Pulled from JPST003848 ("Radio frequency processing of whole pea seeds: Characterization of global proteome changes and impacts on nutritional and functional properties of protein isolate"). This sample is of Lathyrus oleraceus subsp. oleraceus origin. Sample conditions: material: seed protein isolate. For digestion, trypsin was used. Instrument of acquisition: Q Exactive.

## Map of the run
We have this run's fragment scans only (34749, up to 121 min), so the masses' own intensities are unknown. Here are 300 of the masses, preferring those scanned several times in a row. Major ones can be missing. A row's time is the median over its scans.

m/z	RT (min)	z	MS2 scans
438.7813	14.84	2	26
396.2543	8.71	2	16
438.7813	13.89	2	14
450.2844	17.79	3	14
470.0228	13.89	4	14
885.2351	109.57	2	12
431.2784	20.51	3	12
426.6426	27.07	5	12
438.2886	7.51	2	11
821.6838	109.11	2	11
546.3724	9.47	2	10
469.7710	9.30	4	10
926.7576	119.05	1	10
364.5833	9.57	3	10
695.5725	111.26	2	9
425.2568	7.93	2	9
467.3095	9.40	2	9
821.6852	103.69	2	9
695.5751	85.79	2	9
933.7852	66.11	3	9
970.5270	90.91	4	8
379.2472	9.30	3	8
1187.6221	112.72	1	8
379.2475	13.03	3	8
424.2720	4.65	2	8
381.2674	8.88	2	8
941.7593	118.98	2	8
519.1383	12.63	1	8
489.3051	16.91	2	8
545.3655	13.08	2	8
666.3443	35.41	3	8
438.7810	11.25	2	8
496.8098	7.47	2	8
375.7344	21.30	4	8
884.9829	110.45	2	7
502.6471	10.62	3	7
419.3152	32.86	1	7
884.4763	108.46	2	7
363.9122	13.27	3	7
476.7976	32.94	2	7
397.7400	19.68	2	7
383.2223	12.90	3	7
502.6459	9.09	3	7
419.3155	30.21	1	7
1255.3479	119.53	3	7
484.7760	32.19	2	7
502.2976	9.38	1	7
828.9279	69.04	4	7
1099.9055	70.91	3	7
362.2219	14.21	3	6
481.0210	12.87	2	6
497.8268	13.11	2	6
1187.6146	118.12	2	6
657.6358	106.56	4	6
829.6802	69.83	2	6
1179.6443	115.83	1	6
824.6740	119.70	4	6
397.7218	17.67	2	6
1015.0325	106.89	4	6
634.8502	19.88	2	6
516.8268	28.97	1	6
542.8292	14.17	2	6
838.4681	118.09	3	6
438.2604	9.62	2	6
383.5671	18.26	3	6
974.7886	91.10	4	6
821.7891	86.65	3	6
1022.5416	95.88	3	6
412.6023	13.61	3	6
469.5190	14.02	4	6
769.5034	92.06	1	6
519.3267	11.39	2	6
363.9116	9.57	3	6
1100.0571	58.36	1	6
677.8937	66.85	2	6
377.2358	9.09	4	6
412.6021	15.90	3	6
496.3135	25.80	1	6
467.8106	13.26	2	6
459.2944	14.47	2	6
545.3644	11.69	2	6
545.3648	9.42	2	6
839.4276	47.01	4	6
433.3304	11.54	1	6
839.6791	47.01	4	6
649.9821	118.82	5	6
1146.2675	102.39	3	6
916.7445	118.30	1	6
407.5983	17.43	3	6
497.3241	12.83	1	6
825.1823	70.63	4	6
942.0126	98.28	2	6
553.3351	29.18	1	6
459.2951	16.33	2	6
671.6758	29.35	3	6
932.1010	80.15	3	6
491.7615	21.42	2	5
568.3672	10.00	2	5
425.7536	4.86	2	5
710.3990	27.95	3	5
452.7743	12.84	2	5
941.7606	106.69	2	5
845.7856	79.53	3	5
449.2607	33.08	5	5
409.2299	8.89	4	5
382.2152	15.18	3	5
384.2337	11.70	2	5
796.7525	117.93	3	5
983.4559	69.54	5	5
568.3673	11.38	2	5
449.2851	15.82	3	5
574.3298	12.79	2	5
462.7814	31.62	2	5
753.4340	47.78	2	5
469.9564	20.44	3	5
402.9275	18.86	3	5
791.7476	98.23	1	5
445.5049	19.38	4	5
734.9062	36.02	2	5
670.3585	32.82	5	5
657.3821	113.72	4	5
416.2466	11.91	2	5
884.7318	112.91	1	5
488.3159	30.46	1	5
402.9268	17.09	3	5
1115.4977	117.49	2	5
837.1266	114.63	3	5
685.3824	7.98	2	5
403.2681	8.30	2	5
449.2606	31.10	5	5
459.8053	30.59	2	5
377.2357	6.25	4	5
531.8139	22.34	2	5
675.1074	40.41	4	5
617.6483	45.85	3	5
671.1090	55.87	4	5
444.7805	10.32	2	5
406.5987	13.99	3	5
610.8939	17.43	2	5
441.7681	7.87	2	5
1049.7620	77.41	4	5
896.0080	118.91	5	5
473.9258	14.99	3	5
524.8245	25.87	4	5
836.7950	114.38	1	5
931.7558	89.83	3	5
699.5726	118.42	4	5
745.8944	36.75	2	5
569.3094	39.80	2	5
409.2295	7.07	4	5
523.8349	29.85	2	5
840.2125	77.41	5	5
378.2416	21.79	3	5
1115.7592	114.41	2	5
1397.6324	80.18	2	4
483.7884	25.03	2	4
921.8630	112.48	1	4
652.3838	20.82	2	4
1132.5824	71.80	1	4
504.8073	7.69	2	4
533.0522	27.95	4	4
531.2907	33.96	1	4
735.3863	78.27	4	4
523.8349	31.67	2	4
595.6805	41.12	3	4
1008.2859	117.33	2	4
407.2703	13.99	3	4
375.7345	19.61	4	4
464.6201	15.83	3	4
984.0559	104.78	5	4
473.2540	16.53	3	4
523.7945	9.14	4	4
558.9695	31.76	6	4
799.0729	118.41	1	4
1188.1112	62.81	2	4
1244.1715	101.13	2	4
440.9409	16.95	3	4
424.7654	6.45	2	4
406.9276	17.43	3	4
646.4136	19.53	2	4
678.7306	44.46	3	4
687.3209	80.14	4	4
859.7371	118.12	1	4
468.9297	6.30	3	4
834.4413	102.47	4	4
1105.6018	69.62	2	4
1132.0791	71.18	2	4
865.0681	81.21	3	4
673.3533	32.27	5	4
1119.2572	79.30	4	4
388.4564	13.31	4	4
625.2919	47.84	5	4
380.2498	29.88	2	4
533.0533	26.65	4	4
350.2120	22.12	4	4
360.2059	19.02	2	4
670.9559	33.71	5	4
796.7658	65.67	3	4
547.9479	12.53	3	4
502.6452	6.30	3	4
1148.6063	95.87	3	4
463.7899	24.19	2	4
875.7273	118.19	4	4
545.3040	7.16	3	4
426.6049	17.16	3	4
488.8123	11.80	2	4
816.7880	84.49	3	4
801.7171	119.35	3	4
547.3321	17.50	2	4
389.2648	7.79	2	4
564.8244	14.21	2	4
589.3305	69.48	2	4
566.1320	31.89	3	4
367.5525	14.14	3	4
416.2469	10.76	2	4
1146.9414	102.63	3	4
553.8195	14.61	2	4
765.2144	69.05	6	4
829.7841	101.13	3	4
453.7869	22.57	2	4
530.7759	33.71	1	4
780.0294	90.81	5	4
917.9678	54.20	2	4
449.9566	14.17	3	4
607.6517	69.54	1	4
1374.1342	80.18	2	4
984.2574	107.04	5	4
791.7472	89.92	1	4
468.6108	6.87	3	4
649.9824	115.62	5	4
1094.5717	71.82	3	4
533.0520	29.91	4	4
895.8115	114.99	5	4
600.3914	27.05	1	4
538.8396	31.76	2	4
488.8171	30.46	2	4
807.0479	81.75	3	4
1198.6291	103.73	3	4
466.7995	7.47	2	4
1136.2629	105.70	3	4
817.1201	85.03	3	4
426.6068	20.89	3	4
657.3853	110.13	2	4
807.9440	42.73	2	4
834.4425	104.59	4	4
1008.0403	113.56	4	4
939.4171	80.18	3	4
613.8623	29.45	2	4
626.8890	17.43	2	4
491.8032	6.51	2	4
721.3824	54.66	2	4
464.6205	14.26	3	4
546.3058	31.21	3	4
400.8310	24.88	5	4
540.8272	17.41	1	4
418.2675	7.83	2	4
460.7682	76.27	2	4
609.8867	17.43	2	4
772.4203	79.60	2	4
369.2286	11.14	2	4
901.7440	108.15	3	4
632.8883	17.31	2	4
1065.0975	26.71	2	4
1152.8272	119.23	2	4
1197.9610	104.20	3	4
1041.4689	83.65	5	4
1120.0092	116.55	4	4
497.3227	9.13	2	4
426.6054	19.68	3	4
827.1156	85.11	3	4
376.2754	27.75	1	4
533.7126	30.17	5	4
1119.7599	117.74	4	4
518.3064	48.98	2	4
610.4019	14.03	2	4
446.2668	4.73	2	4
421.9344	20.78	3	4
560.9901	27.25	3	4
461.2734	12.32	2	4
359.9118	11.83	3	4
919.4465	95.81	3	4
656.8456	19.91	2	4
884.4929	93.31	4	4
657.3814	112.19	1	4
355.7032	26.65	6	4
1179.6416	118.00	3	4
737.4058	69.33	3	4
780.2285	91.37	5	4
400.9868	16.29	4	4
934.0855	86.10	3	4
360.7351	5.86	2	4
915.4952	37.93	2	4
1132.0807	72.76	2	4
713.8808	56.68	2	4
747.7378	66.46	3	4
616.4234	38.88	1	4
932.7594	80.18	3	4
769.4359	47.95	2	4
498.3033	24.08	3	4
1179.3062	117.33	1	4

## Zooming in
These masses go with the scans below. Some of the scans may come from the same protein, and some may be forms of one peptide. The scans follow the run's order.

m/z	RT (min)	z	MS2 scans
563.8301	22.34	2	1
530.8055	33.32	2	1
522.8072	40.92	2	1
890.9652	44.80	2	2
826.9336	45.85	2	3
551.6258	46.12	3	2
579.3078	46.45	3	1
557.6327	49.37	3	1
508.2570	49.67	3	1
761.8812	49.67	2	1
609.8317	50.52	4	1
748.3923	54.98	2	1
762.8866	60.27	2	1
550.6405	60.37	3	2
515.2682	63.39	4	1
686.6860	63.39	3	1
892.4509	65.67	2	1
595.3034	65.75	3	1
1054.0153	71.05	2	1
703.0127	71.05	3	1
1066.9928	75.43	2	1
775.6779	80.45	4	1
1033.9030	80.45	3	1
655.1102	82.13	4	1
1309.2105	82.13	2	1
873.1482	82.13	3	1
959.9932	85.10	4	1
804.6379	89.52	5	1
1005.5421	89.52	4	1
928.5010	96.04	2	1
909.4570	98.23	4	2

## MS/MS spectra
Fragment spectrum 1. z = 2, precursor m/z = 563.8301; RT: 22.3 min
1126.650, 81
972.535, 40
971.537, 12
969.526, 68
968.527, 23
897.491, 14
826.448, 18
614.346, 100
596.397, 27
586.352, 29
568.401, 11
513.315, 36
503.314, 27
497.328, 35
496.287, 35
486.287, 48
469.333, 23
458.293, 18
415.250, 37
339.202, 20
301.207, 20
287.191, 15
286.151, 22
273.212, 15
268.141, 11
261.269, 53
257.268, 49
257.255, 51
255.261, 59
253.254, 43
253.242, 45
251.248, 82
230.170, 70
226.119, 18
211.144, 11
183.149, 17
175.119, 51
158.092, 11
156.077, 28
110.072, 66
Peptide: [+229.1629]-ANAQPLQR, 98%
Peak annotations:
175.119,y1
513.315,y4
826.448,y7
301.207,b1
415.250,b2
486.287,b3
614.346,b4
158.092,y1-NH3
286.151,y2-NH3
496.287,y4-NH3
273.212,a1
458.293,a3
586.352,a4
1126.650,prec
339.202,internal-QPL
230.170,intact tag

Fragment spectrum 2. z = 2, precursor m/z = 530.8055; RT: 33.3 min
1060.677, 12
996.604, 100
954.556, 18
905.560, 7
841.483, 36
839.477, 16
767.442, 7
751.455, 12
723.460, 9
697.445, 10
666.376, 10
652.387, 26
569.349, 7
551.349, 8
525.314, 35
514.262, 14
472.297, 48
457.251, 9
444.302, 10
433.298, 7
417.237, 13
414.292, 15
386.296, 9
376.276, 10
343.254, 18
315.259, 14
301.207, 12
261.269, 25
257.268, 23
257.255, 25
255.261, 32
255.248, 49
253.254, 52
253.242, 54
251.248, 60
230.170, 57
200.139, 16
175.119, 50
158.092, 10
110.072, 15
Peptide: [+229.1629]-LEPM[+15.9949]VAR, 95%
Peak annotations:
175.119,y1
343.254,b1
472.297,b2
569.349,b3
158.092,y1-NH3
525.314,y5-CH4SO
551.349,b3-H2O
652.387,b4-CH4SO
751.455,b5-CH4SO
315.259,a1
444.302,a2
230.170,intact tag

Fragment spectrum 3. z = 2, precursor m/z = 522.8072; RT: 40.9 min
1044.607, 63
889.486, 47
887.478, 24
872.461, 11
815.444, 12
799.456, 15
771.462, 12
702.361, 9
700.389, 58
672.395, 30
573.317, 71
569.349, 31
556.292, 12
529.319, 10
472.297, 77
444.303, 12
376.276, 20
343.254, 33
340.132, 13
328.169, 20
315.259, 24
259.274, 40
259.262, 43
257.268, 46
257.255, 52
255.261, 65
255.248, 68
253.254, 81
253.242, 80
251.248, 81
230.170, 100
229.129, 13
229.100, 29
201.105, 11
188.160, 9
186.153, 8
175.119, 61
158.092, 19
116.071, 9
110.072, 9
Against scan 2, this peptide measures about 16.00 Da lighter. The peaks in common include that scan's b1, b2, b3 and y1.
Peptide: [+229.1629]-LEPMVAR, 99%
Peak annotations:
175.119,y1
573.317,y5
702.361,y6
343.254,b1
472.297,b2
569.349,b3
700.389,b4
799.456,b5
158.092,y1-NH3
229.129,y2-NH3
556.292,y5-NH3
315.259,a1
444.303,a2
672.395,a4
771.462,a5
1044.607,prec
328.169,internal-PMV
230.170,intact tag

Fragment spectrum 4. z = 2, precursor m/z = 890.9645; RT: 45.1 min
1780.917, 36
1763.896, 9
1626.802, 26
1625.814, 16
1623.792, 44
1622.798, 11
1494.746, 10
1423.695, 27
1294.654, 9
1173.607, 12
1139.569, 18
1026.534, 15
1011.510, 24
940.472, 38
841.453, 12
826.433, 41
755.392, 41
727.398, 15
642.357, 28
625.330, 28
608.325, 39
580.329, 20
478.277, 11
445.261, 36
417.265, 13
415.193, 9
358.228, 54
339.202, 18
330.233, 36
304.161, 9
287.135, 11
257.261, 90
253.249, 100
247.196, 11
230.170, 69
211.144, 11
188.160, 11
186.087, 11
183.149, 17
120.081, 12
Peptide: [+229.1629]-QSYFANAQPLQRE, 99%
Peak annotations:
304.161,y2
642.357,y5
841.453,y7
1026.534,y9
1173.607,y10
1423.695,y12
358.228,b1
445.261,b2
608.325,b3
755.392,b4
826.433,b5
940.472,b6
1011.510,b7
1139.569,b8
287.135,y2-NH3
415.193,y3-NH3
625.330,y5-NH3
330.233,a1
417.265,a2
580.329,a3
727.398,a4
1780.917,prec
183.149,internal-PL-CO
186.087,internal-AN
211.144,internal-PL
339.202,internal-QPL
120.081,imm(F)
230.170,intact tag

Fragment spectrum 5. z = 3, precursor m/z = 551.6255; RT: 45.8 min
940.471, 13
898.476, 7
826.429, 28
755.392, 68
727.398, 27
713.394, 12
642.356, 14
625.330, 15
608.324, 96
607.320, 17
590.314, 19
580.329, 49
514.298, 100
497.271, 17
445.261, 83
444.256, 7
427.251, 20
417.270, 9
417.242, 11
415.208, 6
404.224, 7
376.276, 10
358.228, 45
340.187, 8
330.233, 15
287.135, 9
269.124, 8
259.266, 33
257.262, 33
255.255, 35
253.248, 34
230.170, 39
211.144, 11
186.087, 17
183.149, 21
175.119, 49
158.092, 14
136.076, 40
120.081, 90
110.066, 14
Against scan 4, this peptide measures about 128.06 Da lighter. Recurring here: scan 4's b1, b2, b3, b4, b5 and b6. Moved by the same mass: scan 4's y5 to 514.298 (y4 here), y7 to 713.394 (y6 here), y9 to 898.476 (y8 here).
Peptide: [+229.1629]-QSYFANAQPLQ[+0.9840]R, 99%
Peak annotations:
175.119,y1
417.242,y3
514.298,y4
642.356,y5
713.394,y6
898.476,y8
358.228,b1
445.261,b2
608.324,b3
755.392,b4
826.429,b5
940.471,b6
158.092,y1-NH3
287.135,y2-NH3
497.271,y4-NH3
625.330,y5-NH3
427.251,b2-H2O
590.314,b3-H2O
330.233,a1
417.270,a2
580.329,a3
727.398,a4
183.149,internal-PL-CO
186.087,internal-AN
211.144,internal-PL
340.187,internal-PLQ[+0.9840]
120.081,imm(F)
136.076,imm(Y)
230.170,intact tag

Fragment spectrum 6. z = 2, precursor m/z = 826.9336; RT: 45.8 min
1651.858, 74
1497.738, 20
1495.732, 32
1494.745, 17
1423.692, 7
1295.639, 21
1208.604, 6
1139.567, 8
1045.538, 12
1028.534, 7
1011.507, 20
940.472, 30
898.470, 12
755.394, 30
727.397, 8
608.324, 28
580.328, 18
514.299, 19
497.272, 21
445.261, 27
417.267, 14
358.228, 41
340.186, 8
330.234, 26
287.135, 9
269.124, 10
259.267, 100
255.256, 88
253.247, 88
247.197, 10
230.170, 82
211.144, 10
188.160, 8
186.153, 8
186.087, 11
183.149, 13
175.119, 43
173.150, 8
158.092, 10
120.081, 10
Same neutral mass as scan 5, in a different charge state and at about the same time. Recurring here: that scan's b1, b2, b3, b4, b6, y1, y4 and y8.
Peptide: [+229.1629]-QSYFANAQPLQ[+0.9840]R, 99%
Peak annotations:
175.119,y1
514.299,y4
898.470,y8
1045.538,y9
1208.604,y10
1295.639,y11
358.228,b1
445.261,b2
608.324,b3
755.394,b4
940.472,b6
1011.507,b7
1139.567,b8
158.092,y1-NH3
287.135,y2-NH3
497.272,y4-NH3
330.234,a1
417.267,a2
580.328,a3
727.397,a4
183.149,internal-PL-CO
186.087,internal-AN
211.144,internal-PL
340.186,internal-PLQ[+0.9840]
120.081,imm(F)
230.170,intact tag

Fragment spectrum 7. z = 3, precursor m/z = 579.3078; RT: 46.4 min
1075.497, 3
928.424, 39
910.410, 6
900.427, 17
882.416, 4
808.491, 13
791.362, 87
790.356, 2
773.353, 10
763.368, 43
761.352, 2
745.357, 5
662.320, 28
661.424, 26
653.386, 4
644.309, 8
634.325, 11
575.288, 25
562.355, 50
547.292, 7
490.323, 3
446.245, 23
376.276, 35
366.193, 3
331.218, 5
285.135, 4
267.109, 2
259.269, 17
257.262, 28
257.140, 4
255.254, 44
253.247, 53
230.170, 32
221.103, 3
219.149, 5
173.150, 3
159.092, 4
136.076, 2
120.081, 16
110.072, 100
Peptide: [+229.1629]-TDESEHFVWK[+229.1629], 99%
Peak annotations:
376.276,y1
562.355,y2
661.424,y3
808.491,y4
331.218,b1
446.245,b2
575.288,b3
662.320,b4
791.362,b5
928.424,b6
1075.497,b7
644.309,b4-H2O
773.353,b5-H2O
910.410,b6-H2O
547.292,a3
634.325,a4
763.368,a5
900.427,a6
257.140,internal-HF-CO
267.109,internal-EH
285.135,internal-HF
110.072,imm(H)
120.081,imm(F)
159.092,imm(W)
230.170,intact tag

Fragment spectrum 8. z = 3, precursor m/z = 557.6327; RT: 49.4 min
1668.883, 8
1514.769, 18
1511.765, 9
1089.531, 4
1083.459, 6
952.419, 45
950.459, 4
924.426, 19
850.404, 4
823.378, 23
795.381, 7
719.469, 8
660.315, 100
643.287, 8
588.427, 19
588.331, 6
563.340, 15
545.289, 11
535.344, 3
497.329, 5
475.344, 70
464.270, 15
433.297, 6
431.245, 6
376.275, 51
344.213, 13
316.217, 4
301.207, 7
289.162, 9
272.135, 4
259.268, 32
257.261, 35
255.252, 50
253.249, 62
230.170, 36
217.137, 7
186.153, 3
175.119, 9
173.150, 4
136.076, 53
Peptide: [+229.1629]-NSNDYEMIVK[+229.1629], 99%
Peak annotations:
376.275,y1
475.344,y2
588.427,y3
719.469,y4
344.213,b1
431.245,b2
545.289,b3
660.315,b4
823.378,b5
952.419,b6
1083.459,b7
643.287,b4-NH3
316.217,a1
795.381,a5
924.426,a6
136.076,imm(Y)
230.170,intact tag

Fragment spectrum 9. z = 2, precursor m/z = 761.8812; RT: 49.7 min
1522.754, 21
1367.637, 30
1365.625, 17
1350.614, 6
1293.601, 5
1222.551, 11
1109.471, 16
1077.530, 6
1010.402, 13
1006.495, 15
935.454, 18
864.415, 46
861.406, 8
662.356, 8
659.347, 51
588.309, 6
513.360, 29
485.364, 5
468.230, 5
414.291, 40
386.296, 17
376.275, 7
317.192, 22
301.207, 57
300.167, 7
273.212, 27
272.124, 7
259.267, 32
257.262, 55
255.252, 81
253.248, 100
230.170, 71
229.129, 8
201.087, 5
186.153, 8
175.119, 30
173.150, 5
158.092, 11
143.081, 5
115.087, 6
Peptide: [+229.1629]-AIVC[+45.9877]SDAAAEAAR, 90%
Peak annotations:
175.119,y1
317.192,y3
588.309,y6
659.347,y7
861.406,y9
1010.402,y10
1109.471,y11
1222.551,y12
301.207,b1
414.291,b2
513.360,b3
662.356,b4
864.415,b6
935.454,b7
1006.495,b8
1077.530,b9
158.092,y1-NH3
229.129,y2-NH3
300.167,y3-NH3
273.212,a1
386.296,a2
485.364,a3
1522.754,prec
115.087,internal-AA-CO
143.081,internal-AA
201.087,internal-AE
272.124,internal-AAE
230.170,intact tag

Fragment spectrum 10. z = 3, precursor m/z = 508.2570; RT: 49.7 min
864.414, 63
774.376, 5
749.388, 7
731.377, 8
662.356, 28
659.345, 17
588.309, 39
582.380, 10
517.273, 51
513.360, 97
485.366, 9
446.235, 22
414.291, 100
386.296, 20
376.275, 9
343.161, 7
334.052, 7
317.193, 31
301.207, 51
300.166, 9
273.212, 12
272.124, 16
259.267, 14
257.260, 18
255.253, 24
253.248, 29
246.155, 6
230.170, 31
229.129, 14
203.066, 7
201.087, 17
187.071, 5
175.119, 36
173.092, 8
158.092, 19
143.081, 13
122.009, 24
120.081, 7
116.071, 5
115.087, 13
Same neutral mass as scan 9, in a different charge state and at about the same time. The peaks in common include that scan's b2, b3, b4, b6, y1, y3, y6 and y7.
Peptide: [+229.1629]-AIVC[+45.9877]SDAAAEAAR, 90%
Peak annotations:
175.119,y1
246.155,y2
317.193,y3
446.235,y4
517.273,y5
588.309,y6
659.345,y7
774.376,y8
301.207,b1
414.291,b2
513.360,b3
662.356,b4
749.388,b5
864.414,b6
158.092,y1-NH3
229.129,y2-NH3
300.166,y3-NH3
731.377,b5-H2O
273.212,a1
386.296,a2
485.366,a3
115.087,internal-AA-CO
143.081,internal-AA
173.092,internal-AE-CO
187.071,internal-DA
201.087,internal-AE
203.066,internal-SD
272.124,internal-AAE
343.161,internal-AAAE
230.170,intact tag

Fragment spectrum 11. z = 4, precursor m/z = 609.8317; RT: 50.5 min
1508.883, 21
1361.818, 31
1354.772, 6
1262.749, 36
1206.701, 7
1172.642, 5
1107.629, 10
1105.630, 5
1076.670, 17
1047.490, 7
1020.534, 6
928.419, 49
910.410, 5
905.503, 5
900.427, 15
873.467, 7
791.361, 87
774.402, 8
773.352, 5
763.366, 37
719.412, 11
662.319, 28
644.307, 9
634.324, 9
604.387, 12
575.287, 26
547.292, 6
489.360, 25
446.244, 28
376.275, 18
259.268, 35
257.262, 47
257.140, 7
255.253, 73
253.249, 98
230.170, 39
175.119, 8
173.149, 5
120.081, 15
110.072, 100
Relative to scan 7, the neutral mass is about 700.40 Da heavier. Shared peaks include that scan's b2, b3, b4, b5, b6 and y1. Shifted by that mass: scan 7's y2 to 1262.749 (y6 here), y3 to 1361.818 (y7 here), y4 to 1508.883 (y8 here).
Peptide: [+229.1629]-TDESEHFVWK[+229.1629]DDIK[+229.1629], 99%
Peak annotations:
376.275,y1
489.360,y2
604.387,y3
719.412,y4
1076.670,y5
1262.749,y6
1361.818,y7
1508.883,y8
446.244,b2
575.287,b3
662.319,b4
791.361,b5
928.419,b6
644.307,b4-H2O
773.352,b5-H2O
910.410,b6-H2O
547.292,a3
634.324,a4
763.366,a5
900.427,a6
774.402,internal-WK[+229.1629]DD
110.072,imm(H)
120.081,imm(F)
230.170,intact tag

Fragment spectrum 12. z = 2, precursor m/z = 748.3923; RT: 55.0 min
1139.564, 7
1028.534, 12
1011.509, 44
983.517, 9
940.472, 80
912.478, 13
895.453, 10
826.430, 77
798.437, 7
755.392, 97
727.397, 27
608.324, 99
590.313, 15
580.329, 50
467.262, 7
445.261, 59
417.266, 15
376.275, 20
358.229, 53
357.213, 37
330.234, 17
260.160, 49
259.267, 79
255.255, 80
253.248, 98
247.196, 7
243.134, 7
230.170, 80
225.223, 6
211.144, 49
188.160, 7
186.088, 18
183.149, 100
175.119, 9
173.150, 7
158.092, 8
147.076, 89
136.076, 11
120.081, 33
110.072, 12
Against scan 4, the neutral mass is about 285.14 Da lighter. Recurring here: scan 4's b1, b2, b3, b4, b5, b6, b7 and b8. Shifted by that mass: that scan's y5 to 357.213 (y3 here).
Peptide: [+229.1629]-QSYFANAQPLQ, 99%
Peak annotations:
147.076,y1
260.160,y2
357.213,y3
358.229,b1
445.261,b2
608.324,b3
755.392,b4
826.430,b5
940.472,b6
1011.509,b7
1139.564,b8
243.134,y2-NH3
467.262,y4-H2O
590.313,b3-H2O
330.234,a1
417.266,a2
580.329,a3
727.397,a4
798.437,a5
912.478,a6
983.517,a7
158.092,internal-AN-CO
183.149,internal-PL-CO
186.088,internal-AN
211.144,internal-PL
120.081,imm(F)
136.076,imm(Y)
230.170,intact tag

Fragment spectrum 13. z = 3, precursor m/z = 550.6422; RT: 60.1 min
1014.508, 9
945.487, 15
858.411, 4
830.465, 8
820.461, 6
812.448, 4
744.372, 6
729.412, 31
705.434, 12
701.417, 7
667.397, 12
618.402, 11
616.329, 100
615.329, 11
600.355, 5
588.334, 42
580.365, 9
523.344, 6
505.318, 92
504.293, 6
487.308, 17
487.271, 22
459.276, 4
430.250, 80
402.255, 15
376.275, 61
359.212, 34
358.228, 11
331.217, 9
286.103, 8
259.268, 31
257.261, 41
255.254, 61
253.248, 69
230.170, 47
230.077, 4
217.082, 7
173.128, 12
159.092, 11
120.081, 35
Peptide: [+229.1629]-EAWLTDSIEK[+229.1629], 99%
Peak annotations:
376.275,y1
505.318,y2
618.402,y3
705.434,y4
820.461,y5
359.212,b1
430.250,b2
616.329,b3
729.412,b4
830.465,b5
945.487,b6
487.308,y2-H2O
812.448,b5-H2O
1014.508,b7-H2O
331.217,a1
402.255,a2
588.334,a3
701.417,a4
217.082,internal-TD
159.092,imm(W)
230.170,intact tag

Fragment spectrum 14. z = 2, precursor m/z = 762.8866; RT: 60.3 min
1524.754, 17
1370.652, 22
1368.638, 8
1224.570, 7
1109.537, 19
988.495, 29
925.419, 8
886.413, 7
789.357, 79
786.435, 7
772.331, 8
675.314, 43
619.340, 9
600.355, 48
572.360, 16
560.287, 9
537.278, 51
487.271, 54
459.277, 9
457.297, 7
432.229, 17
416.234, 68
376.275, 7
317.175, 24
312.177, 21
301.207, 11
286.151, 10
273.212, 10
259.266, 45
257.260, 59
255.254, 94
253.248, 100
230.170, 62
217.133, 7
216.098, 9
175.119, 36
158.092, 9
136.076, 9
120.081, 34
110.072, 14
Peptide: [+229.1629]-ADAIWSDFSQR, 99%
Peak annotations:
175.119,y1
537.278,y4
925.419,y7
1109.537,y9
1224.570,y10
301.207,b1
416.234,b2
487.271,b3
600.355,b4
786.435,b5
988.495,b7
158.092,y1-NH3
286.151,y2-NH3
273.212,a1
459.277,a3
572.360,a4
1524.754,prec
120.081,imm(F)
230.170,intact tag

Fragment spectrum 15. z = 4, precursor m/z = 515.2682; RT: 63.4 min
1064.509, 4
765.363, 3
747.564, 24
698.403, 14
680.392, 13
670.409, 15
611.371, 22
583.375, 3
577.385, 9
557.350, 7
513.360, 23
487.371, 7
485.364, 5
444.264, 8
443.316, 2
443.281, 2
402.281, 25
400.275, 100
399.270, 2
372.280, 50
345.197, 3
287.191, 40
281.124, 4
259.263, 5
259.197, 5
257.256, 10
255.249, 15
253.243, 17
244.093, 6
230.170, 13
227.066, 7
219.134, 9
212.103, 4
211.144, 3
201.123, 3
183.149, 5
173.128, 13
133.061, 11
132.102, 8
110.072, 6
Peptide: [+229.1629]-DYQEIADHAAAALEGVR, 60%; other, 40%
Peak annotations:
345.197,b1
765.363,b4
1064.509,b7
110.072,imm(H)
230.170,intact tag

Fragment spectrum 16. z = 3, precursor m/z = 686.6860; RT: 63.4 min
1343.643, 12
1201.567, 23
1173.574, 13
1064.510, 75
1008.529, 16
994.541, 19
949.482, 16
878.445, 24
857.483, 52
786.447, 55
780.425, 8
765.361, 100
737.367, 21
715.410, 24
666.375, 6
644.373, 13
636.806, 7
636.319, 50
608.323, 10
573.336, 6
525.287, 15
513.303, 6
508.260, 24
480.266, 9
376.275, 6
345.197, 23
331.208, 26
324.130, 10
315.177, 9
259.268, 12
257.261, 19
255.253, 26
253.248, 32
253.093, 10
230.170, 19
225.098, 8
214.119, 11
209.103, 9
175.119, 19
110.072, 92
Peptide: [+229.1629]-DYQEIADHAAAALEGVR, 99%
Peak annotations:
175.119,y1
331.208,y3
573.336,y5
644.373,y6
715.410,y7
786.447,y8
857.483,y9
994.541,y10
345.197,b1
508.260,b2
636.319,b3
765.361,b4
878.445,b5
949.482,b6
1064.510,b7
1201.567,b8
636.806,b9²⁺
1343.643,b10
480.266,a2
608.323,a3
737.367,a4
1173.574,a8
209.103,internal-HA
214.119,internal-AAA
225.098,internal-DH-CO
253.093,internal-DH
324.130,internal-ADH
110.072,imm(H)
230.170,intact tag

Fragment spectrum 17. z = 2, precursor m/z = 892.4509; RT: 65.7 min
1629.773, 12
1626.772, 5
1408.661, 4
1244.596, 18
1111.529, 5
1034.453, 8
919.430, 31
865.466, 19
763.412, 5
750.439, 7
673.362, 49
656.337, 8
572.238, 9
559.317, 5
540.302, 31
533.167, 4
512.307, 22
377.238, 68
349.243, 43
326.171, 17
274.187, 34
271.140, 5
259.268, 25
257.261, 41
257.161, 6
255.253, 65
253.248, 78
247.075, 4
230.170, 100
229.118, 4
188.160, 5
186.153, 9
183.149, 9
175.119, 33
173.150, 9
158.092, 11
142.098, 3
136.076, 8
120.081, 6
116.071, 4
Peptide: [+229.1629]-FYPIDMDNGVEVR, 99%
Peak annotations:
175.119,y1
274.187,y2
559.317,y5
673.362,y6
919.430,y8
1034.453,y9
1244.596,y11
377.238,b1
540.302,b2
750.439,b4
865.466,b5
1111.529,b7
158.092,y1-NH3
257.161,y2-NH3
656.337,y6-NH3
349.243,a1
512.307,a2
229.118,internal-ID
247.075,internal-DM
271.140,internal-NGV
326.171,internal-PID
572.238,internal-PIDMD
120.081,imm(F)
136.076,imm(Y)
230.170,intact tag

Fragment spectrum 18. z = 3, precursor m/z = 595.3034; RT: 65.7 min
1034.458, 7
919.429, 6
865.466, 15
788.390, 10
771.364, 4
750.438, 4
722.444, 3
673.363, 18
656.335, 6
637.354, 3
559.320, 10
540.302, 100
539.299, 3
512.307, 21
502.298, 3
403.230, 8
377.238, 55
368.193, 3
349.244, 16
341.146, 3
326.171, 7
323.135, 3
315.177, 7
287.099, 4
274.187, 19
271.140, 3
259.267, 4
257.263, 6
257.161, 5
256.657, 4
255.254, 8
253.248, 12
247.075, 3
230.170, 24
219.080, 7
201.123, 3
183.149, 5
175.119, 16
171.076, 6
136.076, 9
Same neutral mass as scan 17, at another charge and at about the same time. Shared peaks include that scan's b4, b5, y1, y2, y5, y6, y8 and y9.
Peptide: [+229.1629]-FYPIDMDNGVEVR, 99%
Peak annotations:
175.119,y1
274.187,y2
403.230,y3
502.298,y4
559.320,y5
673.363,y6
788.390,y7
919.429,y8
1034.458,y9
377.238,b1
540.302,b2
637.354,b3
750.438,b4
865.466,b5
257.161,y2-NH3
656.335,y6-NH3
771.364,y7-NH3
349.244,a1
512.307,a2
722.444,a4
219.080,internal-DM-CO
247.075,internal-DM
271.140,internal-NGV
287.099,internal-DNG
326.171,internal-PID
136.076,imm(Y)
230.170,intact tag

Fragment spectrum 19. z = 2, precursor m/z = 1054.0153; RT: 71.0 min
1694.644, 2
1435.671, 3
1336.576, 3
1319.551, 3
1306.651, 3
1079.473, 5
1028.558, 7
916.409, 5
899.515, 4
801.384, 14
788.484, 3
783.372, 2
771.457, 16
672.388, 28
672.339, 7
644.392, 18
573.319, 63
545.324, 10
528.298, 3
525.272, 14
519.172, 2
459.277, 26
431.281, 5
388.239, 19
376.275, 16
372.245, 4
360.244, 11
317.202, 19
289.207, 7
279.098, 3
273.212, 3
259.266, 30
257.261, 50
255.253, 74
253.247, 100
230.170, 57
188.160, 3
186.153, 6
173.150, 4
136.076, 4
Peptide: [+229.1629]-SAANVVQEYDEFC[+45.9877]K[+229.1629], 90%
Peak annotations:
376.275,y1
525.272,y2
672.339,y3
801.384,y4
916.409,y5
1079.473,y6
1336.576,y8
317.202,b1
388.239,b2
459.277,b3
573.319,b4
672.388,b5
771.457,b6
899.515,b7
1028.558,b8
1306.651,b10
783.372,y4-H2O
1319.551,y8-NH3
289.207,a1
360.244,a2
431.281,a3
545.324,a4
644.392,a5
279.098,internal-YD
136.076,imm(Y)
230.170,intact tag

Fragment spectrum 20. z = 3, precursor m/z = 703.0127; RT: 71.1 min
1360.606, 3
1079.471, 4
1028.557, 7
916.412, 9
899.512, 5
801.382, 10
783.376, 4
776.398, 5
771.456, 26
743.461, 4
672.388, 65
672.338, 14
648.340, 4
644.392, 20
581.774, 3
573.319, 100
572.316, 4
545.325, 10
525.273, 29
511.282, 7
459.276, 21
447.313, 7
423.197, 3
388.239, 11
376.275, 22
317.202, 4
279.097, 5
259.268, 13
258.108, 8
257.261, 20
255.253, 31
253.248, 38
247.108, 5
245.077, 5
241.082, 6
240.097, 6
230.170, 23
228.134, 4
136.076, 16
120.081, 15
The same neutral mass as scan 19, in a different charge state and at about the same time. Recurring here: that scan's b7, b8, y1, y2, y3, y4, y5 and y6.
Peptide: [+229.1629]-SAANVVQEYDEFC[+45.9877]K[+229.1629], 90%
Peak annotations:
376.275,y1
525.273,y2
672.338,y3
801.382,y4
916.412,y5
1079.471,y6
317.202,b1
388.239,b2
459.276,b3
573.319,b4
672.388,b5
771.456,b6
899.512,b7
1028.557,b8
783.376,y4-H2O
545.325,a4
644.392,a5
743.461,a6
228.134,internal-VQ
240.097,internal-QE-H2O
245.077,internal-DE
258.108,internal-QE
279.097,internal-YD
120.081,imm(F)
136.076,imm(Y)
230.170,intact tag

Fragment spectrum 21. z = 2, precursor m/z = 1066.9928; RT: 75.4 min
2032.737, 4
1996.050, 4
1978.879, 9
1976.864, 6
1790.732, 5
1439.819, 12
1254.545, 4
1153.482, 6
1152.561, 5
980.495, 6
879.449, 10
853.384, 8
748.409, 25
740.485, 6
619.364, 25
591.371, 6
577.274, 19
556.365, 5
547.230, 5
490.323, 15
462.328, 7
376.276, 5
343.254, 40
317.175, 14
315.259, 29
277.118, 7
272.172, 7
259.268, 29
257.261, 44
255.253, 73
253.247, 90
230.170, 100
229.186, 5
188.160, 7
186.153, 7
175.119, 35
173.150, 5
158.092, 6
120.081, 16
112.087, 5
Peptide: [+229.1629]-LFEEMTGNEFESWER, 99%
Peak annotations:
175.119,y1
577.274,y4
853.384,y6
1153.482,y9
1254.545,y10
1790.732,y14
343.254,b1
490.323,b2
619.364,b3
748.409,b4
879.449,b5
980.495,b6
158.092,y1-NH3
315.259,a1
462.328,a2
591.371,a3
112.087,imm(R-NH3)
120.081,imm(F)
230.170,intact tag

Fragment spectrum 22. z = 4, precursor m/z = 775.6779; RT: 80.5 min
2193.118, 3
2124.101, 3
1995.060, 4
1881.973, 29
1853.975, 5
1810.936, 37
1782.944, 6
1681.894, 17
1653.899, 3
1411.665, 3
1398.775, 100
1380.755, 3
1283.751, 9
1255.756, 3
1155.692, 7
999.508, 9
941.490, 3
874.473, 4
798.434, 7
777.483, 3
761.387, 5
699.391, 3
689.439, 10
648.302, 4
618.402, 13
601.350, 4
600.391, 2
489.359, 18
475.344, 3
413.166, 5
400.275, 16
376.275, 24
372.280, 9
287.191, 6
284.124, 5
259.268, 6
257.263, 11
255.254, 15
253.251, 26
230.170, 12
Peptide: [+229.1629]-GIPWDK[+229.1629]QDPGEEAIESLSAELK[+229.1629], 99%
Peak annotations:
376.275,y1
489.359,y2
618.402,y3
689.439,y4
287.191,b1
400.275,b2
798.434,b5
1155.692,b6
1283.751,b7
1398.775,b8
1681.894,b11
1810.936,b12
1881.973,b13
941.490,b13²⁺
1995.060,b14
2124.101,b15
600.391,y3-H2O
601.350,y9-NH3²⁺
1380.755,b8-H2O
2193.118,b16-H2O
372.280,a2
1255.756,a7
1653.899,a11
1782.944,a12
1853.975,a13
284.124,internal-PGE
413.166,internal-PGEE
999.508,internal-PWDK[+229.1629]QD
230.170,intact tag

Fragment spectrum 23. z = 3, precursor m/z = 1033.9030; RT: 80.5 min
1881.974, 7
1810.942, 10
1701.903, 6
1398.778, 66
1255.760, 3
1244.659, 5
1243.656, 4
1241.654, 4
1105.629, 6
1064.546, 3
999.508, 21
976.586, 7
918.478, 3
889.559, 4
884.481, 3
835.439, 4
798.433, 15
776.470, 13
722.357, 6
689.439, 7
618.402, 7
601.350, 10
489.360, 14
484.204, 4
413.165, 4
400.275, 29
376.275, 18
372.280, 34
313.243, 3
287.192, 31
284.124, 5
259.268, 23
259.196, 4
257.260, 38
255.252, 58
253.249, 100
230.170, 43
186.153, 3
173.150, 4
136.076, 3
The same neutral mass as scan 22, in a different charge state and at about the same time. The peaks in common include scan 22's b5, b8, b12, b13, y1, y2, y3 and y4.
Peptide: [+229.1629]-GIPWDK[+229.1629]QDPGEEAIESLSAELK[+229.1629], 99%
Peak annotations:
376.275,y1
489.360,y2
618.402,y3
689.439,y4
776.470,y5
889.559,y6
976.586,y7
1105.629,y8
1701.903,y14
287.192,b1
400.275,b2
798.433,b5
1398.778,b8
1810.942,b12
1881.974,b13
1241.654,b19²⁺
601.350,y9-NH3²⁺
259.196,a1
372.280,a2
284.124,internal-PGE
413.165,internal-PGEE
484.204,internal-PGEEA
884.481,internal-PWDK[+229.1629]Q
999.508,internal-PWDK[+229.1629]QD
230.170,intact tag

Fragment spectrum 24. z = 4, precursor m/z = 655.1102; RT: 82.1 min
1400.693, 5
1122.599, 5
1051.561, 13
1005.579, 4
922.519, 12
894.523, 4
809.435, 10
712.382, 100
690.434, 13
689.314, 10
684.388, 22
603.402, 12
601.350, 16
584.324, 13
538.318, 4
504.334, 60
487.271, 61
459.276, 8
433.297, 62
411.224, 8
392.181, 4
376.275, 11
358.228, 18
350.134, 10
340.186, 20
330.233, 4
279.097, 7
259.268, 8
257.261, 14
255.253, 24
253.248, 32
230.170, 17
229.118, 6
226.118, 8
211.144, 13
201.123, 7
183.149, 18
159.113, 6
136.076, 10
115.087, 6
Peptide: [+229.1629]-QEPQPLEAYDLVSDLSVAGK[+229.1629], 99%
Peak annotations:
376.275,y1
433.297,y2
504.334,y3
603.402,y4
690.434,y5
1005.579,y8
358.228,b1
487.271,b2
584.324,b3
712.382,b4
809.435,b5
922.519,b6
1051.561,b7
1122.599,b8
1400.693,b10
330.233,a1
459.276,a2
684.388,a4
894.523,a6
183.149,internal-PL-CO
201.123,internal-LS
211.144,internal-PL
226.118,internal-PQ
229.118,internal-DL
279.097,internal-YD
340.186,internal-PLE
350.134,internal-AYD
392.181,internal-YDL
411.224,internal-PLEA
689.314,internal-PLEAYD
136.076,imm(Y)
230.170,intact tag

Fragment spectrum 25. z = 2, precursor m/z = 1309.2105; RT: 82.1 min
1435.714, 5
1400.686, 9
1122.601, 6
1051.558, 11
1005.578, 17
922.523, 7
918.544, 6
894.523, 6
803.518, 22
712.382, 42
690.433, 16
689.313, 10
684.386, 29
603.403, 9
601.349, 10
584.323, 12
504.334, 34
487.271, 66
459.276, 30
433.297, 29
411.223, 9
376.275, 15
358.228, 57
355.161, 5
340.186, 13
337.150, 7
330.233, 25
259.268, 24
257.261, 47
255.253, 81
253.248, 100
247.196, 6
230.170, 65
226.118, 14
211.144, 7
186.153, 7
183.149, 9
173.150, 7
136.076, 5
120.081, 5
The same neutral mass as scan 24, in a different charge state and at about the same time. Recurring here: scan 24's b8, b10, y1, y2, y3, y4, y5 and y8.
Peptide: [+229.1629]-QEPQPLEAYDLVSDLSVAGK[+229.1629], 99%
Peak annotations:
376.275,y1
433.297,y2
504.334,y3
603.403,y4
690.433,y5
803.518,y6
918.544,y7
1005.578,y8
358.228,b1
487.271,b2
584.323,b3
712.382,b4
922.523,b6
1051.558,b7
1122.601,b8
1400.686,b10
330.233,a1
459.276,a2
684.386,a4
894.523,a6
183.149,internal-PL-CO
211.144,internal-PL
226.118,internal-PQ
337.150,internal-EPQ-H2O
340.186,internal-PLE
355.161,internal-EPQ
411.223,internal-PLEA
689.313,internal-PLEAYD
136.076,imm(Y)
230.170,intact tag

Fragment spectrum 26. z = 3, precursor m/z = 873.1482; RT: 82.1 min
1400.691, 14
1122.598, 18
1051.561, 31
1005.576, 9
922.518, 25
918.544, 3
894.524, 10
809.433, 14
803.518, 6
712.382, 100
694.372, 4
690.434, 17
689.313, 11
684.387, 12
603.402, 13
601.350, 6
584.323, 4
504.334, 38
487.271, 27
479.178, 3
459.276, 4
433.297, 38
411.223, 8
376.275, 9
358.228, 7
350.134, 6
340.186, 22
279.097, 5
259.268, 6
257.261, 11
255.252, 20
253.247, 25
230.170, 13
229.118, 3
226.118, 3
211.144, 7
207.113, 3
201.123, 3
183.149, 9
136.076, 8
The same neutral mass as scan 24, in a different charge state and at about the same time. The peaks in common include scan 24's b8, b10, y1, y2, y3, y4, y5 and y8.
Peptide: [+229.1629]-QEPQPLEAYDLVSDLSVAGK[+229.1629], 90%
Peak annotations:
376.275,y1
433.297,y2
504.334,y3
603.402,y4
690.434,y5
803.518,y6
918.544,y7
1005.576,y8
358.228,b1
487.271,b2
584.323,b3
712.382,b4
809.433,b5
922.518,b6
1051.561,b7
1122.598,b8
1400.691,b10
694.372,b4-H2O
459.276,a2
684.387,a4
894.524,a6
183.149,internal-PL-CO
201.123,internal-LS
211.144,internal-PL
226.118,internal-PQ
229.118,internal-DL
279.097,internal-YD
340.186,internal-PLE
350.134,internal-AYD
411.223,internal-PLEA
479.178,internal-EAYD
689.313,internal-PLEAYD
136.076,imm(Y)
230.170,intact tag

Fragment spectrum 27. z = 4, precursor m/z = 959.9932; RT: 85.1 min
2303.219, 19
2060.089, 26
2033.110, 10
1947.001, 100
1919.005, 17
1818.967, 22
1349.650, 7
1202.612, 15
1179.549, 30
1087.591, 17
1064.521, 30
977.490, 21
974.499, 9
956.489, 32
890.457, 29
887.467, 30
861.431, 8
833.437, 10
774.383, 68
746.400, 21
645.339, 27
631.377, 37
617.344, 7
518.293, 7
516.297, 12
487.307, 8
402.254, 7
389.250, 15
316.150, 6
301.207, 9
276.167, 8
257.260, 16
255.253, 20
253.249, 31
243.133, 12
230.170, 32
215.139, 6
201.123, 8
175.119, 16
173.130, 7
Peptide: [+229.1629]-ATNEELSLDQMK[+229.1629]EILEANGLDSSGSDLEITR, 99%
Peak annotations:
175.119,y1
276.167,y2
389.250,y3
518.293,y4
631.377,y5
746.400,y6
833.437,y7
890.457,y8
977.490,y9
1064.521,y10
1179.549,y11
1349.650,y13
301.207,b1
402.254,b2
516.297,b3
645.339,b4
774.383,b5
887.467,b6
974.499,b7
1087.591,b8
1202.612,b9
1818.967,b12
2303.219,b16
956.489,b7-H2O
617.344,a4
173.130,internal-LS-CO
201.123,internal-LS
215.139,internal-IT
243.133,internal-EL
316.150,internal-SLD
487.307,internal-K[+229.1629]E
230.170,intact tag

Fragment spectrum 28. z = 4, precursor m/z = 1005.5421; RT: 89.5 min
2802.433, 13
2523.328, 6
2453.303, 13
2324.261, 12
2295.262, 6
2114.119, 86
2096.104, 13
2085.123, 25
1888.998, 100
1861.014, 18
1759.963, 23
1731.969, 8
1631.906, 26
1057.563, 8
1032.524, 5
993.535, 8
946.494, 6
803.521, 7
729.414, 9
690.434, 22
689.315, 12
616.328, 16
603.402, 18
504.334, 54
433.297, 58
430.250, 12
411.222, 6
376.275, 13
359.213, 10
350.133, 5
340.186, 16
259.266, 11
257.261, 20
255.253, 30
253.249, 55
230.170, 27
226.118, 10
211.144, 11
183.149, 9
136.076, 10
Relative to scan 26, this peptide measures about 1401.72 Da heavier. Shared peaks include scan 26's y1, y2, y3, y4, y5 and y6. Moved by the same mass: scan 26's b1 to 1759.963 (b11 here), b2 to 1888.998 (b12 here), b4 to 2114.119 (b14 here), b6 to 2324.261 (b16 here), b7 to 2453.303 (b17 here).
Peptide: [+229.1629]-EAWLTDSIEK[+229.1629]QEPQPLEAYDLVSDLSVAGK[+229.1629], 99%
Peak annotations:
376.275,y1
433.297,y2
504.334,y3
603.402,y4
690.434,y5
803.521,y6
359.213,b1
430.250,b2
616.328,b3
729.414,b4
1032.524,b7
1631.906,b10
1759.963,b11
1888.998,b12
993.535,b13²⁺
2114.119,b14
1057.563,b14²⁺
2324.261,b16
2453.303,b17
2802.433,b20
2096.104,b14-H2O
1731.969,a11
1861.014,a12
183.149,internal-PL-CO
211.144,internal-PL
226.118,internal-PQ
340.186,internal-PLE
350.133,internal-AYD
411.222,internal-PLEA
689.315,internal-PLEAYD
136.076,imm(Y)
230.170,intact tag

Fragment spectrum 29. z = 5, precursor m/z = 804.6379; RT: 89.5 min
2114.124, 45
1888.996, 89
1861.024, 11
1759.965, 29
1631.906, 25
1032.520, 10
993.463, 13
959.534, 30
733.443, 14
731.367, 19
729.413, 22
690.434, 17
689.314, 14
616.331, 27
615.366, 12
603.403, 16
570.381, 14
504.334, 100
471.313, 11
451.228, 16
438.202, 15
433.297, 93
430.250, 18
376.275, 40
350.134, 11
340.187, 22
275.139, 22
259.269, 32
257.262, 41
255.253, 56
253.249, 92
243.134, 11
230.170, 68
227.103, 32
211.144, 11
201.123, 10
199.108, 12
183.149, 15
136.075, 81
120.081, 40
Same neutral mass as scan 28, at another charge and at about the same time. The peaks in common include that scan's b11, b12, b14, y1, y2, y3, y4 and y5.
Peptide: [+229.1629]-EAWLTDSIEK[+229.1629]QEPQPLEAYDLVSDLSVAGK[+229.1629], 90%
Peak annotations:
376.275,y1
433.297,y2
504.334,y3
603.403,y4
690.434,y5
430.250,b2
616.331,b3
729.413,b4
1032.520,b7
1631.906,b10
1759.965,b11
1888.996,b12
2114.124,b14
183.149,internal-PL-CO
199.108,internal-EP-CO
201.123,internal-SI
211.144,internal-PL
227.103,internal-EP
243.134,internal-IE
340.187,internal-PLE
350.134,internal-AYD
615.366,internal-EK[+229.1629]Q
689.314,internal-PLEAYD
136.075,imm(Y)
230.170,intact tag

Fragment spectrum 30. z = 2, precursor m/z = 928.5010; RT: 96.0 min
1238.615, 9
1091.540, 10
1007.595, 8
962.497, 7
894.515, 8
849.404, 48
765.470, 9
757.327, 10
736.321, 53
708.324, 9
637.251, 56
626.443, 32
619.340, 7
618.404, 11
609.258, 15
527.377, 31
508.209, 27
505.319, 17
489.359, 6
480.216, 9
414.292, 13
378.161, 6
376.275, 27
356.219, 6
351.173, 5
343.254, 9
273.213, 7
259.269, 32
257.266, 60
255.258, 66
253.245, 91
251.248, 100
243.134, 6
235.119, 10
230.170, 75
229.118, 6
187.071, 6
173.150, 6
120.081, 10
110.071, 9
Peptide: [+229.1629]-C[+45.9877]EEVLLEFIEK[+229.1629], 90%
Peak annotations:
376.275,y1
505.319,y2
618.404,y3
765.470,y4
894.515,y5
1007.595,y6
508.209,b2
637.251,b3
736.321,b4
849.404,b5
962.497,b6
1091.540,b7
351.173,a1
480.216,a2
609.258,a3
708.324,a4
356.219,internal-LLE
120.081,imm(F)
230.170,intact tag

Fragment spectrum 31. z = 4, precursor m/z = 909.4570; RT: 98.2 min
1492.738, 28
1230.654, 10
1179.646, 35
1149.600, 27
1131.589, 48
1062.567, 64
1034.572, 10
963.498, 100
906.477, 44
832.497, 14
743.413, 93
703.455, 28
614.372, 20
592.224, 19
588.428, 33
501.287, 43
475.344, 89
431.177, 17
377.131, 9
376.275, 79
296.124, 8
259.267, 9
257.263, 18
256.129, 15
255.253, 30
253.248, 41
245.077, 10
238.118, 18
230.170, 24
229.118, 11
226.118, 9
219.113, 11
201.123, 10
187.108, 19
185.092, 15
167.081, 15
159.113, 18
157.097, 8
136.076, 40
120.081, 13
Peptide: [+229.1629]-VGDIEYGVSVEDIFAVEPSAC[+45.9877]PSYEDIVK[+229.1629], 90%
Peak annotations:
376.275,y1
475.344,y2
588.428,y3
703.455,y4
832.497,y5
1179.646,y8
501.287,b3
614.372,b4
743.413,b5
906.477,b6
963.498,b7
1062.567,b8
1149.600,b9
1492.738,b12
1131.589,b9-H2O
1230.654,b10-H2O
1034.572,a8
157.097,internal-GV
159.113,internal-VS-CO
167.081,internal-PS-H2O
185.092,internal-PS
187.108,internal-VS
201.123,internal-DI-CO
219.113,internal-FA
229.118,internal-DI
238.118,internal-PSA-H2O
245.077,internal-ED
256.129,internal-PSA
431.177,internal-SVED
592.224,internal-PSYED
120.081,imm(F)
136.076,imm(Y)
230.170,intact tag

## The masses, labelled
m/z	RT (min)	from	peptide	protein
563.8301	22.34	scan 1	[+229.1629]-ANAQPLQR	vc-2
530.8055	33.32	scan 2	[+229.1629]-LEPM[+15.9949]VAR	Poly [ADP-ribose] polymerase (A0A9D4VTX5)
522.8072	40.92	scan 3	[+229.1629]-LEPMVAR	Poly [ADP-ribose] polymerase (A0A9D4VTX5)
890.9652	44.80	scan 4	[+229.1629]-QSYFANAQPLQRE	vc-2
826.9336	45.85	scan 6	[+229.1629]-QSYFANAQPLQ[+0.9840]R	vc-2
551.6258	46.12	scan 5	[+229.1629]-QSYFANAQPLQ[+0.9840]R	vc-2
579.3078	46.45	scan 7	[+229.1629]-TDESEHFVWK[+229.1629]	Poly [ADP-ribose] polymerase (A0A9D4VTX5)
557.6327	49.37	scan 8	[+229.1629]-NSNDYEMIVK[+229.1629]	Poly [ADP-ribose] polymerase (A0A9D4VTX5)
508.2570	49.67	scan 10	[+229.1629]-AIVC[+45.9877]SDAAAEAAR	Poly [ADP-ribose] polymerase (A0A9D4VTX5)
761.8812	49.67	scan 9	[+229.1629]-AIVC[+45.9877]SDAAAEAAR	Poly [ADP-ribose] polymerase (A0A9D4VTX5)
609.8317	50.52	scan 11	[+229.1629]-TDESEHFVWK[+229.1629]DDIK[+229.1629]	Poly [ADP-ribose] polymerase (A0A9D4VTX5)
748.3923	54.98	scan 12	[+229.1629]-QSYFANAQPLQ	vc-2
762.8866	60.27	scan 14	[+229.1629]-ADAIWSDFSQR	Poly [ADP-ribose] polymerase (A0A9D4VTX5)
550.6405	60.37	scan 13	[+229.1629]-EAWLTDSIEK[+229.1629]	Poly [ADP-ribose] polymerase (A0A9D4VTX5)
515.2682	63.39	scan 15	[+229.1629]-DYQEIADHAAAALEGVR (uncertain)	Poly [ADP-ribose] polymerase (A0A9D4VTX5), if the peptide is right
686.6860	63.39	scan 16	[+229.1629]-DYQEIADHAAAALEGVR	Poly [ADP-ribose] polymerase (A0A9D4VTX5)
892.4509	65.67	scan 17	[+229.1629]-FYPIDMDNGVEVR	Poly [ADP-ribose] polymerase (A0A9D4VTX5)
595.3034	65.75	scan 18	[+229.1629]-FYPIDMDNGVEVR	Poly [ADP-ribose] polymerase (A0A9D4VTX5)
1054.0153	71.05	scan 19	[+229.1629]-SAANVVQEYDEFC[+45.9877]K[+229.1629]	Poly [ADP-ribose] polymerase (A0A9D4VTX5)
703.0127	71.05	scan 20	[+229.1629]-SAANVVQEYDEFC[+45.9877]K[+229.1629]	Poly [ADP-ribose] polymerase (A0A9D4VTX5)
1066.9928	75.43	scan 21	[+229.1629]-LFEEMTGNEFESWER	Poly [ADP-ribose] polymerase (A0A9D4VTX5)
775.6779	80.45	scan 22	[+229.1629]-GIPWDK[+229.1629]QDPGEEAIESLSAELK[+229.1629]	Poly [ADP-ribose] polymerase (A0A9D4VTX5)
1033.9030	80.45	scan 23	[+229.1629]-GIPWDK[+229.1629]QDPGEEAIESLSAELK[+229.1629]	Poly [ADP-ribose] polymerase (A0A9D4VTX5)
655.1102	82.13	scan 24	[+229.1629]-QEPQPLEAYDLVSDLSVAGK[+229.1629]	Poly [ADP-ribose] polymerase (A0A9D4VTX5)
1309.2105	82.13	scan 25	[+229.1629]-QEPQPLEAYDLVSDLSVAGK[+229.1629]	Poly [ADP-ribose] polymerase (A0A9D4VTX5)
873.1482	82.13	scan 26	[+229.1629]-QEPQPLEAYDLVSDLSVAGK[+229.1629]	Poly [ADP-ribose] polymerase (A0A9D4VTX5)
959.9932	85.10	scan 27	[+229.1629]-ATNEELSLDQMK[+229.1629]EILEANGLDSSGSDLEITR	Poly [ADP-ribose] polymerase (A0A9D4VTX5)
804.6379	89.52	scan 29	[+229.1629]-EAWLTDSIEK[+229.1629]QEPQPLEAYDLVSDLSVAGK[+229.1629]	Poly [ADP-ribose] polymerase (A0A9D4VTX5)
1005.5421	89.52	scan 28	[+229.1629]-EAWLTDSIEK[+229.1629]QEPQPLEAYDLVSDLSVAGK[+229.1629]	Poly [ADP-ribose] polymerase (A0A9D4VTX5)
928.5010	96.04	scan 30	[+229.1629]-C[+45.9877]EEVLLEFIEK[+229.1629]	Poly [ADP-ribose] polymerase (A0A9D4VTX5)
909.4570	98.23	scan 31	[+229.1629]-VGDIEYGVSVEDIFAVEPSAC[+45.9877]PSYEDIVK[+229.1629]	Poly [ADP-ribose] polymerase (A0A9D4VTX5)

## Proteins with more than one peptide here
- Scans 1, 4, 5, 6 and 12: 4 peptides of Vicilin 47k (vc-2, D3VNE0). These scans cover residues 429-441 of its 441 residues.
- Scans 2, 3, 7, 8, 9, 10, 11, 13, 14, 16, 17, 18, 19, 20, 21, 22, 23, 24, 25, 26, 27, 28, 29, 30 and 31: 17 peptides of Poly [ADP-ribose] polymerase (KIW84_074439, A0A9D4VTX5). These scans cover residues 54-98, 255-306, 398-412, 423-435, 453-459, 497-507, 518-528, 543-559, 597-606, 617-645, 686-698 and 750-763 of its 813 residues. Scan 15 may belong here too.